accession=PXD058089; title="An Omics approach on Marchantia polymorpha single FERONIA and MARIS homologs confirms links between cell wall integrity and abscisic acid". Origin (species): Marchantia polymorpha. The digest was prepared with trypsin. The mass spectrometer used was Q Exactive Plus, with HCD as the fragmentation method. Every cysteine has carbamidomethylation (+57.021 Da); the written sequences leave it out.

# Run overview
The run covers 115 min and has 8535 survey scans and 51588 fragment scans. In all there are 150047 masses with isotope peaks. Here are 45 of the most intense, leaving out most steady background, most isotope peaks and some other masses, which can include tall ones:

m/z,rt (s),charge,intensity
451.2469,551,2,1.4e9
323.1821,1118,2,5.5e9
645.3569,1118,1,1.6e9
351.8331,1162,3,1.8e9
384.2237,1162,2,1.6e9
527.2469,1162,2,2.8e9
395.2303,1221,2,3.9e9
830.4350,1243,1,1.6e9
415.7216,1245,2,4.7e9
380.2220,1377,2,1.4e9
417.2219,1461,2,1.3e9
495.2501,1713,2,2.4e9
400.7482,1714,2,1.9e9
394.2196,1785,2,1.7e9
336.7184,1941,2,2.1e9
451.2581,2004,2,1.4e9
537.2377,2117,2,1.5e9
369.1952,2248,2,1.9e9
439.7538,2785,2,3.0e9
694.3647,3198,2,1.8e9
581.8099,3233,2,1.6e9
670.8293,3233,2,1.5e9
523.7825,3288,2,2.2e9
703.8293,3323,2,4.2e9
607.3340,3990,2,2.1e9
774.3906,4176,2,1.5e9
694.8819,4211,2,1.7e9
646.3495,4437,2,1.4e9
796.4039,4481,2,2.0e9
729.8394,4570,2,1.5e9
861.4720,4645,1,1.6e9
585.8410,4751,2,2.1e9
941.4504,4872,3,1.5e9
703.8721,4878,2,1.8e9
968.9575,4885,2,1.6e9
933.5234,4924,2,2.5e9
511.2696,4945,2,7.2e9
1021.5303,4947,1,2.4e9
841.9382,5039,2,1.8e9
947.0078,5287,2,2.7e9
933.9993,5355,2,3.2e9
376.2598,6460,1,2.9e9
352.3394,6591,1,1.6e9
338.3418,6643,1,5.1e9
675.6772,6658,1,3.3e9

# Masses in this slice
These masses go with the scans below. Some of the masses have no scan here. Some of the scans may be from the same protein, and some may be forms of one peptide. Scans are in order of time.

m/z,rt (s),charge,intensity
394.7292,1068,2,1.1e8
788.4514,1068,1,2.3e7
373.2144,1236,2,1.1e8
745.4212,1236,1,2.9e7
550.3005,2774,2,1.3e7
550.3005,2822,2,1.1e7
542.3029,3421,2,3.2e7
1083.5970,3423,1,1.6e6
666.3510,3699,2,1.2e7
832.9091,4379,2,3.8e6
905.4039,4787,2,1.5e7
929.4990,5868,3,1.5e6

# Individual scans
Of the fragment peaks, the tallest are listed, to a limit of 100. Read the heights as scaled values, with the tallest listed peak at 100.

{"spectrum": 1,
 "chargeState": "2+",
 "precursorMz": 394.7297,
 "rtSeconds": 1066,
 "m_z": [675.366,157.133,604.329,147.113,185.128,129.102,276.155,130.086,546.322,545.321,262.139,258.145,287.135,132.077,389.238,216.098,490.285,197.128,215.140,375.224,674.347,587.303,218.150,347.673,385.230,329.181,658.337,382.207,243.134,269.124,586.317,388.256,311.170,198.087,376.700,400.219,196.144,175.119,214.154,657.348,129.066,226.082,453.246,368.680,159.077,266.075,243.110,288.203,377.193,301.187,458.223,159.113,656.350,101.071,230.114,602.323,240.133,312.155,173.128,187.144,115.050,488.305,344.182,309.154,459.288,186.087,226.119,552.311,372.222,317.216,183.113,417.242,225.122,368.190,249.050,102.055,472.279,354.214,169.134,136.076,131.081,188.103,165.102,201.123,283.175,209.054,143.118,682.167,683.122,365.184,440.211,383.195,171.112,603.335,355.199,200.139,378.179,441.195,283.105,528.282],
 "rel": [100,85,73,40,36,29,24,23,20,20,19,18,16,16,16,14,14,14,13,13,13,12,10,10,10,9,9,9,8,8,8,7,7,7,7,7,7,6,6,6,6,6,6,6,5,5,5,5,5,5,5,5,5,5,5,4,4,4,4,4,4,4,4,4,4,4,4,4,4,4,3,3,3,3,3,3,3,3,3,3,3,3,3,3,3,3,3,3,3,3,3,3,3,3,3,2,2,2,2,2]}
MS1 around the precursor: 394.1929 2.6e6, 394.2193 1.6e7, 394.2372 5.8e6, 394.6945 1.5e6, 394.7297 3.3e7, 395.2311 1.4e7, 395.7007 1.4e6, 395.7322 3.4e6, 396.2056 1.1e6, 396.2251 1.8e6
What each peak is: y1 147.113; y2 276.155; y3 389.238; y4 490.285; y5 604.329; y6 675.366; b2 185.128; b4 400.219; y1-H2O 129.102; y1-NH3 130.086; y2-H2O 258.145; y4-H2O 472.279; y5-H2O 586.317; y5-NH3 587.303; y6-NH3 658.337; y6-H2O++ 329.181; b4-H2O 382.207; b4-NH3 383.195; a2 157.133; a4 372.222; internal AN 186.087; internal TL-CO 187.144; internal NT-CO 188.103; internal TL-H2O 197.128; internal NT-H2O 198.087; internal TL 215.140; internal NT 216.098; internal LE-H2O 225.122; internal LE 243.134; internal ANT-H2O 269.124; internal ANT 287.135; internal TLE 344.182; internal NTLE 458.223; imm(E) 102.055
Ranked matches:
* LANTLEK (confidence 0.99)

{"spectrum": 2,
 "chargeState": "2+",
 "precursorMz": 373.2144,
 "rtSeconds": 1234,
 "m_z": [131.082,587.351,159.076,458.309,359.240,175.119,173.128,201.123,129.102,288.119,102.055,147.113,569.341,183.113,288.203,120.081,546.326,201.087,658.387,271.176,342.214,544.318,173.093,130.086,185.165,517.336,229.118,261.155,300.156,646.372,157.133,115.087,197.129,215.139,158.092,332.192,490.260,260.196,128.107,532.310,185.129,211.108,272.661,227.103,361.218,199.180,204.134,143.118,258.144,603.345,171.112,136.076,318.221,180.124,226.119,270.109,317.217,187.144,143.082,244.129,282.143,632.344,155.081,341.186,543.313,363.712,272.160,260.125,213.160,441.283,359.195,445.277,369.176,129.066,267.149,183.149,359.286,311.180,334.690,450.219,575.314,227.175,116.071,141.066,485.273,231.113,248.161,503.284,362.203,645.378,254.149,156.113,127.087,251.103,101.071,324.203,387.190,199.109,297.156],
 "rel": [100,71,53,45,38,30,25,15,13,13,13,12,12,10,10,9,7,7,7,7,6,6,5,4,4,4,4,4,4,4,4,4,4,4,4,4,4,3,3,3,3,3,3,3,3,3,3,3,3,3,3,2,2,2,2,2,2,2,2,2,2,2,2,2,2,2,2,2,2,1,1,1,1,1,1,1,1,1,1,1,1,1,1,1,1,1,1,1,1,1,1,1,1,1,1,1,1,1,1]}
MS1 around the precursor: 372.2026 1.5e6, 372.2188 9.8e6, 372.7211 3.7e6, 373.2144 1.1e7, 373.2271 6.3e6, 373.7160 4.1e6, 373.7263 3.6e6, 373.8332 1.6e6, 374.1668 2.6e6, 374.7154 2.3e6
What each peak is: y1 175.119; y2 288.203; y3 359.240; y4 458.309; y5 587.351; y6 658.387; b2 159.076; b3 288.119; b4 387.190; y1-NH3 158.092; y2-NH3 271.176; y3-NH3 342.214; y4-NH3 441.283; y5-H2O 569.341; b2-H2O 141.066; b3-H2O 270.109; b4-H2O 369.176; a2 131.082; a3 260.125; a4 359.195; internal VA-CO 143.118; internal AL-CO 157.133; internal VA 171.112; internal AE-CO 173.093; internal AL 185.129; internal AE 201.087; internal EV-CO 201.123; internal EV-H2O 211.108; internal EV 229.118; internal AEV-H2O 282.143; internal AEV 300.156; imm(E) 102.055
Ranked matches:
* SAEVALR (confidence 0.99)

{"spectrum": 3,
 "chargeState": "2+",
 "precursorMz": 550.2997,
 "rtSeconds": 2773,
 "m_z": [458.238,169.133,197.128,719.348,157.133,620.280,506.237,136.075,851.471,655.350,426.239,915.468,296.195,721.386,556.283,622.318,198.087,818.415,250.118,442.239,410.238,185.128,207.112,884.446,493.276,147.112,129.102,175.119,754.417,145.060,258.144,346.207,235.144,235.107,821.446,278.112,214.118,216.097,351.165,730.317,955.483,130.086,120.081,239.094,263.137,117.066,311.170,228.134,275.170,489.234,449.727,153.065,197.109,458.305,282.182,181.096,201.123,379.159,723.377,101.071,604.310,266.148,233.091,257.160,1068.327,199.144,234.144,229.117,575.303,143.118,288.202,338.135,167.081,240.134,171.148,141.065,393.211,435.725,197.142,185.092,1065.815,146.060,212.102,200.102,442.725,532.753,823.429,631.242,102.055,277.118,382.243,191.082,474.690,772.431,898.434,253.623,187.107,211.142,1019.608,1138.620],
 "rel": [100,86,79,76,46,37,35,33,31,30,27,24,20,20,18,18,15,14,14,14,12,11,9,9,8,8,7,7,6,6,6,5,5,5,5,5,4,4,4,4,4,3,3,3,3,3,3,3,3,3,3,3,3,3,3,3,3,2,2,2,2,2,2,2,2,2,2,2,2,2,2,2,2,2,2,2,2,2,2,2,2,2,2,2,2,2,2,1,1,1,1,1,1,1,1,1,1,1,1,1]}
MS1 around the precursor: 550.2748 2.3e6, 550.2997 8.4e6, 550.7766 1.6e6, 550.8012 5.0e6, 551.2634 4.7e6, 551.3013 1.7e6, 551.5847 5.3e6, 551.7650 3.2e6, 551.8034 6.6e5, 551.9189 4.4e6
What each peak is: y1 175.119; y4 506.237; y5 620.280; y6 719.348; y7 818.415; y8 915.468; y8++ 458.238; b2 185.128; b3 282.182; y4-CH4SO 442.239; y5-CH4SO 556.283; y6-CH4SO 655.350; y7-CH4SO 754.417; y8-CH4SO 851.471; y8-NH3 898.434; y8-CH4SO++ 426.239; y8-NH3++ 449.727; a2 157.133; internal PVV 296.195; internal VNP 311.170; internal PVVN 410.238
Ranked matches:
* AIPVVNPSM(ox)R (confidence 0.99)

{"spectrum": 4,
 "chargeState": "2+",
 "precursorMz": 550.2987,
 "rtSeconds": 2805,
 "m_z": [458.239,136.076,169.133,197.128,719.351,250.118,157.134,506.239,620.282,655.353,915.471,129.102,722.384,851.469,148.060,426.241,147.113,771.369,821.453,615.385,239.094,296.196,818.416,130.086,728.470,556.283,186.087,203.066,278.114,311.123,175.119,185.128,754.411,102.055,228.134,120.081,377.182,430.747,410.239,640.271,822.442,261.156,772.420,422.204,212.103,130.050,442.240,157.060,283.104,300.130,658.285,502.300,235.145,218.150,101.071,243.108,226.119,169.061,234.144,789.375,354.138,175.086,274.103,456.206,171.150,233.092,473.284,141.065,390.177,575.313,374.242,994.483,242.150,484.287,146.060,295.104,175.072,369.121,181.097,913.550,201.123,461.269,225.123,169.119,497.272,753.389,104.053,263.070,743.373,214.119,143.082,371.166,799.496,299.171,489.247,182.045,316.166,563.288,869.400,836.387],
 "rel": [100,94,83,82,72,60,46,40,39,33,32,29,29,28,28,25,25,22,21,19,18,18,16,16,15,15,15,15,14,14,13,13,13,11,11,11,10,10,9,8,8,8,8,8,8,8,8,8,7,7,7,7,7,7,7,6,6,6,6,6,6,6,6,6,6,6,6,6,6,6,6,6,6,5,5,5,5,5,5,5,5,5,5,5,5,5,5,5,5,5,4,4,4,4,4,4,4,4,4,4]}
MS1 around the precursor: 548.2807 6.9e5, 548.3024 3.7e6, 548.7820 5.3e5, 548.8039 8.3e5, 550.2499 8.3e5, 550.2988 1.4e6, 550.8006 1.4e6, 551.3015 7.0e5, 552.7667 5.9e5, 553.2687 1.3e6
Same precursor as scan 3. Shared peaks include that scan's b2, y1, y4, y5, y6, y7, y8 and y8++.
What each peak is: y1 175.119; y4 506.239; y5 620.282; y6 719.351; y7 818.416; y8 915.471; y8++ 458.239; b2 185.128; y4-CH4SO 442.240; y5-CH4SO 556.283; y6-CH4SO 655.353; y8-CH4SO 851.469; y8-CH4SO++ 426.241; a2 157.134; internal PVV 296.196; internal PVVN 410.239; imm(M) 104.053
Ranked matches:
* AIPVVNPSM(ox)R (confidence 0.99)
Probable co-eluting peptide: NYVFNQVSK (2+), giving y1 147.113; y2 234.144; b2 278.114; b3 377.182; y4 461.269; y5 575.313; y6 722.384; y7 821.453

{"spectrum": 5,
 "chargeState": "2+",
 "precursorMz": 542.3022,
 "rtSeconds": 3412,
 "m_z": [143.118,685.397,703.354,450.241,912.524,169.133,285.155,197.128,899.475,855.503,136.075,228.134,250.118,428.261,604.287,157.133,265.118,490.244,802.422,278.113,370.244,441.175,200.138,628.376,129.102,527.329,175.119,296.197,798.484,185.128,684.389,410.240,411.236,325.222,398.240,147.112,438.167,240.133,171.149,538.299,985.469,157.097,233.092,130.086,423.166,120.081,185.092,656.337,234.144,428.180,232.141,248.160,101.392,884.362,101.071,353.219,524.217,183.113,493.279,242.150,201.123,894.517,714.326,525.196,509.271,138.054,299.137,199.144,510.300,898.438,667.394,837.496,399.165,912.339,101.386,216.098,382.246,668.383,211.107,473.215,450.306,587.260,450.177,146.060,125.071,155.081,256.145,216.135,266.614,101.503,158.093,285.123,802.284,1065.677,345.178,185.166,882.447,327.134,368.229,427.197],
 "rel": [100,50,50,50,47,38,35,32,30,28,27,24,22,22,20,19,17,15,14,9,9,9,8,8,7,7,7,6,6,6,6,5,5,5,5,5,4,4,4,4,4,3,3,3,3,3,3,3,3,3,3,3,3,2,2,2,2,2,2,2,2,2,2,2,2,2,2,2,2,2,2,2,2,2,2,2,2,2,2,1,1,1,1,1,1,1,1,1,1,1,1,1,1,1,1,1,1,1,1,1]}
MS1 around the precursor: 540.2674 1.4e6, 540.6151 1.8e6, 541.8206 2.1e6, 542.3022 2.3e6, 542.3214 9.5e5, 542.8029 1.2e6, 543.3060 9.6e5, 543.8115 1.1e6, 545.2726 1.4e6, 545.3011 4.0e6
Relative to scan 4, this peptide measures about 15.99 Da lighter. Recurring here: scan 4's b2 and y1. Moved by the same mass: that scan's y4 to 490.244, y5 to 604.287, y6 to 703.354, y7 to 802.422, y8 to 899.475.
What each peak is: y1 175.119; y4 490.244; y5 604.287; y6 703.354; y7 802.422; y8 899.475; y8++ 450.241; b2 185.128; y1-NH3 158.093; y4-NH3 473.215; y5-NH3 587.260; y8-NH3 882.447; a2 157.133; internal PVV 296.197; internal NPS 299.137; internal PVVN 410.240
Ranked matches:
* AIPVVNPSMR (confidence 0.99)

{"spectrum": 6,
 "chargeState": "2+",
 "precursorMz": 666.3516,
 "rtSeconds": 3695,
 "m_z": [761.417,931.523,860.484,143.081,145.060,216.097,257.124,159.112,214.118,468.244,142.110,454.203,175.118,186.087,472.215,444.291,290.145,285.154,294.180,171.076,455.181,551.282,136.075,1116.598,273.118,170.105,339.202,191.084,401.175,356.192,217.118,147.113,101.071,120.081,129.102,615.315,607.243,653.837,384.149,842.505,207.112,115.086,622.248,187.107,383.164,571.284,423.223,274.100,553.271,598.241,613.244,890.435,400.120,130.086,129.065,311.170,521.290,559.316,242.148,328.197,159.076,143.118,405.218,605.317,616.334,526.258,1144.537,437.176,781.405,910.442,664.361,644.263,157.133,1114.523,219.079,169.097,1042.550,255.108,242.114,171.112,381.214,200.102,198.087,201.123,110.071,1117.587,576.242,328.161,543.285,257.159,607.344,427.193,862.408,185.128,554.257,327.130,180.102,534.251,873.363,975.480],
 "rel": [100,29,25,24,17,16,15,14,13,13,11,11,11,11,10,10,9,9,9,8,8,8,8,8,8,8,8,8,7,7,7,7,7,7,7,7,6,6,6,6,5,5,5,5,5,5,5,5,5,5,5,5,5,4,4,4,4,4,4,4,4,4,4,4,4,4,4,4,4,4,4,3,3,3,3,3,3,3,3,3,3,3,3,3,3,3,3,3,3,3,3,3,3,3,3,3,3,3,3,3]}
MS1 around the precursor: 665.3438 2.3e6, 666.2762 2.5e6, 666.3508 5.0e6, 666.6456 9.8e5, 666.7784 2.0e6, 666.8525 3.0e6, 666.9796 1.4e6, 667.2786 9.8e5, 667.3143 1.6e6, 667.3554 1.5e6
What each peak is: y1 147.113; y2 294.180; y3 423.223; y4 551.282; y5 664.361; y6 761.417; y6++ 381.214; y7 860.484; y8 931.523; y10 1116.598; b2 145.060; b3 216.097; b4 273.118; b5 401.175; b6 472.215; b7 571.284; y1-H2O 129.102; y1-NH3 130.086; y3-H2O 405.218; y4-NH3 534.251; y9-NH3 1042.550; y9-H2O++ 521.290; b3-H2O 198.087; b4-H2O 255.108; b5-H2O 383.164; b5-NH3 384.149; b6-H2O 454.203; b7-H2O 553.271; b7-NH3 554.257; a7 543.285; internal GA 129.065; internal AV-CO 143.118; internal AV 171.112; internal GQ 186.087; internal QA 200.102; internal LQ 242.148; internal AGQ 257.124; internal AGQA 328.161; internal PLQ 339.202; internal GQAV 356.192; internal PLQE 468.244; internal PLQEF 615.315; imm(Q) 101.071; imm(F) 120.081
Ranked matches:
* SGAGQAVPLQEFK (confidence 0.99)

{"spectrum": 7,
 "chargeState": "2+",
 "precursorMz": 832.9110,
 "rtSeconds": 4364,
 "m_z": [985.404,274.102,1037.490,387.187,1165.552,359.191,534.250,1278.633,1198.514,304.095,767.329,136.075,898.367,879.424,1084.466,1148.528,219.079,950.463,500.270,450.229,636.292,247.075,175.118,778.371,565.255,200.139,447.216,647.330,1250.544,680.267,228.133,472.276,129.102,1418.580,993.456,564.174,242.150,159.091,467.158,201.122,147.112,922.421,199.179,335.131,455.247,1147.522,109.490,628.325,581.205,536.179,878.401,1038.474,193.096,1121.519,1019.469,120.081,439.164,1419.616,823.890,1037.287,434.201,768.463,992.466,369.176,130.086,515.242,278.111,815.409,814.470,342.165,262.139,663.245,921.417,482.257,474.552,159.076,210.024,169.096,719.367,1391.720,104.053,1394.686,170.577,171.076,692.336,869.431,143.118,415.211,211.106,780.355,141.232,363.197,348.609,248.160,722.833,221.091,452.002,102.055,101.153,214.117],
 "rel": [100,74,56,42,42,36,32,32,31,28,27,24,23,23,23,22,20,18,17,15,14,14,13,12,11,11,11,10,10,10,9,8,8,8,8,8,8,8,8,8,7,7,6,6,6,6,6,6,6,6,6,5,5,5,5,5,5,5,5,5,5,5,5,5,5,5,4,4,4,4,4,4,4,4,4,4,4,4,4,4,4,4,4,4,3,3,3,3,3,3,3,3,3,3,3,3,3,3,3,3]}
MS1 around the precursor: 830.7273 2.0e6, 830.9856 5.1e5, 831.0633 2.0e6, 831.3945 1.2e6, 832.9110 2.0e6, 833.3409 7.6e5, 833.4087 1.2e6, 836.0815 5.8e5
What each peak is: y1 147.112; y2 262.139; y4 447.216; y5 534.250; y6 647.330; y7 778.371; y8 879.424; y9 950.463; y10 1037.490; y11 1165.552; y12 1278.633; y13 1391.720; b2 159.076; b3 274.102; b4 387.187; b5 500.270; b6 628.325; y1-H2O 129.102; y1-NH3 130.086; y10-H2O 1019.469; y11-NH3 1148.528; b4-H2O 369.176; b5-H2O 482.257; b9-H2O 869.431; a4 359.191; a5 472.276; imm(M) 104.053
Ranked matches:
* TGDIIQSATMISGQDK (confidence 0.99)
Probable co-eluting peptide: DMGYNVSMMADSTSR (2+), giving y1 175.118; b2 247.075; b3 304.095; y3 363.197; y4 450.229; b4 467.158; y5 565.255; b5 581.205; y6 636.292; b6 680.267; y7 767.329; y8 898.367; y9 985.404; y10 1084.466; y11 1198.514

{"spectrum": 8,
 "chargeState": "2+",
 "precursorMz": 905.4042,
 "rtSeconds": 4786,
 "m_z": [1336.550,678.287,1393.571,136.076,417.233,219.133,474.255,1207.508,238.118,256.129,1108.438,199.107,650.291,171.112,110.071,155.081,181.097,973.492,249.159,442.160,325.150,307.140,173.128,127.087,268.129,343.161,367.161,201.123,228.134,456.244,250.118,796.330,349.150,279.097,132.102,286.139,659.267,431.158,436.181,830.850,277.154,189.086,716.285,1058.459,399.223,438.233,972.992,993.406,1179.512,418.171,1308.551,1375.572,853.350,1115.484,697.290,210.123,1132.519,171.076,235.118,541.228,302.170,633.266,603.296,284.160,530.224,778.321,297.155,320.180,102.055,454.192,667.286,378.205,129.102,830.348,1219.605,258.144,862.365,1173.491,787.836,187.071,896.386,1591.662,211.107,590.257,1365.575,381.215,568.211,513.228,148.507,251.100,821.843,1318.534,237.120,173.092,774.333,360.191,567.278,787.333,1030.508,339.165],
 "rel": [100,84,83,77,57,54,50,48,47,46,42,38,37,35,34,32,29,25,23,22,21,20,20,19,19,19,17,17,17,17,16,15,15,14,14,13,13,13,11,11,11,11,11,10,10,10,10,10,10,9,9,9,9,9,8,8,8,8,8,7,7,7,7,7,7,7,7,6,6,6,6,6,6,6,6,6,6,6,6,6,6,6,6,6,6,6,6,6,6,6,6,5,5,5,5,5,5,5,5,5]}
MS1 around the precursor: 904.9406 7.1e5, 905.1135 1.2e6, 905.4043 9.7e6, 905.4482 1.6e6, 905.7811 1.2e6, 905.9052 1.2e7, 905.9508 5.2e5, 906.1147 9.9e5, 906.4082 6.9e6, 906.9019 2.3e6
What each peak is: y1 132.102; y2 219.133; y3 320.180; y4 417.233; y5 474.255; y6 603.296; y11 1132.519; b2 279.097; b3 442.160; b4 541.228; b5 678.287; b7 862.365; b8 993.406; b9 1108.438; b10 1207.508; b11 1336.550; b12 1393.571; b12++ 697.290; b14 1591.662; y2-H2O 201.123; y3-H2O 302.170; y4-H2O 399.223; y5-H2O 456.244; b11-H2O 1318.534; b12-H2O 1375.572; b14-H2O++ 787.333; b15-H2O++ 830.850; a2 251.100; a5 650.291; a10 1179.512; a11 1308.551; a12 1365.575; internal GP-CO 127.087; internal GP 155.081; internal TS-H2O 171.076; internal PT-CO 171.112; internal PT-H2O 181.097; internal EG 187.071; internal TS 189.086; internal PT 199.107; internal HP 235.118; internal GPT-H2O 238.118; internal GPT 256.129; internal VEG-H2O 268.129; internal VEG 286.139; internal GPTS 343.161; internal PSMD 431.158; internal PSMDV 530.224; internal PSMDVE 659.267; imm(E) 102.055; imm(H) 110.071; imm(Y) 136.076; b14-H2O++ 13C 787.836
Ranked matches:
* YDYVHPSMDVEGPTSI (confidence 0.99)

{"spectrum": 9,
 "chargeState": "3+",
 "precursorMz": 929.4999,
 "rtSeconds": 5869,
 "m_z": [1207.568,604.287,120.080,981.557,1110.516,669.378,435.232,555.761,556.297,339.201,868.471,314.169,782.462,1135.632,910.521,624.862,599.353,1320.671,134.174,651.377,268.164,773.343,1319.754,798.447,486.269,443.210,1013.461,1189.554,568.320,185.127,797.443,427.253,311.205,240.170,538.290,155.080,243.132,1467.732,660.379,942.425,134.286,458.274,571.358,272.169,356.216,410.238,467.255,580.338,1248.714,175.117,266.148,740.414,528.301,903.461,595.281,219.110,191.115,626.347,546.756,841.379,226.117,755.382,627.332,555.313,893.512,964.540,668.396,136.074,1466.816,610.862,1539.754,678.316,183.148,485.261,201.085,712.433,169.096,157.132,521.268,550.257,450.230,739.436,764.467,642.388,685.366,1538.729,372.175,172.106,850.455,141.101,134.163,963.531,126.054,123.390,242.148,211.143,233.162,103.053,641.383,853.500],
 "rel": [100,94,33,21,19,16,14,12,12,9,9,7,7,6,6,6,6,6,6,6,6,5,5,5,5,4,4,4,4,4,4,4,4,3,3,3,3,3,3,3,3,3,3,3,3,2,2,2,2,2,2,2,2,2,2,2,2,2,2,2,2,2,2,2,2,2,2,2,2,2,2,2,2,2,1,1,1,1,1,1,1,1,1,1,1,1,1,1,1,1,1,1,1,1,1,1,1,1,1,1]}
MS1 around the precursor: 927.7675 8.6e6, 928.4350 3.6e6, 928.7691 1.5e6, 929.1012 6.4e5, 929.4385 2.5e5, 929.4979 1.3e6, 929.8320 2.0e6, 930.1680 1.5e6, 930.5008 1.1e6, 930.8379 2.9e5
What each peak is: y1 175.117; y2 272.169; y3 435.232; y4 550.257; y5 678.316; y6 841.379; y7 942.425; y8 1013.461; y9 1110.516; y9++ 555.761; y10 1207.568; y10++ 604.287; y12 1467.732; y16++ 903.461; b2 185.127; b3 314.169; b4 427.253; b5 556.297; b6 669.378; b7 782.462; b8 910.521; b9 981.557; b11 1135.632; b12 1248.714; b13 1319.754; b14 1466.816; y9-H2O++ 546.756; y10-H2O 1189.554; y10-H2O++ 595.281; a2 157.132; a5 528.301; a6 641.383; internal AP-CO 141.101; internal PG 155.080; internal AP 169.096; internal LP-CO 183.148; internal AF-CO 191.115; internal AE 201.085; internal LP 211.143; internal AF 219.110; internal APG 226.117; internal IQ 242.148; internal EL 243.132; internal PPA 266.148; internal PGL 268.164; internal APGL 339.201; internal LEI 356.216; internal ELE 372.175; internal IQAP 410.238; internal AELE 443.210; internal ELEI 485.261; internal PGLAF 486.269; internal PGLAFL 599.353; imm(F) 120.080; imm(Y) 136.074
Ranked matches:
* IAELEIIQAPGLAFLPPATYQDYPR (confidence 0.99)

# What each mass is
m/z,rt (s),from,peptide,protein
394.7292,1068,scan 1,LANTLEK,PPIase cyclophilin-type domain-containing protein (A0A176WNB5)
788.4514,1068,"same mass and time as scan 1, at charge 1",LANTLEK,PPIase cyclophilin-type domain-containing protein (A0A176WNB5)
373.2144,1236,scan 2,SAEVALR,PPIase cyclophilin-type domain-containing protein (A0A176WNB5)
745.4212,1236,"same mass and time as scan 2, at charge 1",SAEVALR,PPIase cyclophilin-type domain-containing protein (A0A176WNB5)
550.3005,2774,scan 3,AIPVVNPSM(ox)R,PPIase cyclophilin-type domain-containing protein (A0A176WNB5)
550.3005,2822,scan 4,AIPVVNPSM(ox)R,PPIase cyclophilin-type domain-containing protein (A0A176WNB5)
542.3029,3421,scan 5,AIPVVNPSMR,PPIase cyclophilin-type domain-containing protein (A0A176WNB5)
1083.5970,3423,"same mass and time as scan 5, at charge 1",AIPVVNPSMR,PPIase cyclophilin-type domain-containing protein (A0A176WNB5)
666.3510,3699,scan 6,SGAGQAVPLQEFK,SGNH hydrolase-type esterase domain-containing protein (A0A176WEA7)
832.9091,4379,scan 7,TGDIIQSATMISGQDK,PPIase cyclophilin-type domain-containing protein (A0A176WNB5)
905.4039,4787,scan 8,YDYVHPSMDVEGPTSI,SGNH hydrolase-type esterase domain-containing protein (A0A176WEA7)
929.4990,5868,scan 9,IAELEIIQAPGLAFLPPATYQDYPR,PPIase cyclophilin-type domain-containing protein (A0A176WNB5)

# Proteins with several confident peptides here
- Scans 1, 2, 3, 4, 5, 7 and 9: 5 peptides of PPIase cyclophilin-type domain-containing protein (AXG93_2884s1190, A0A176WNB5). These scans cover residues 140-146, 148-157, 243-274 and 450-465 of its 473 residues.
- Scans 6 and 8: 2 peptides of SGNH hydrolase-type esterase domain-containing protein (AXG93_3415s1000, A0A176WEA7). These scans cover residues 87-99 and 251-266 of its 266 residues.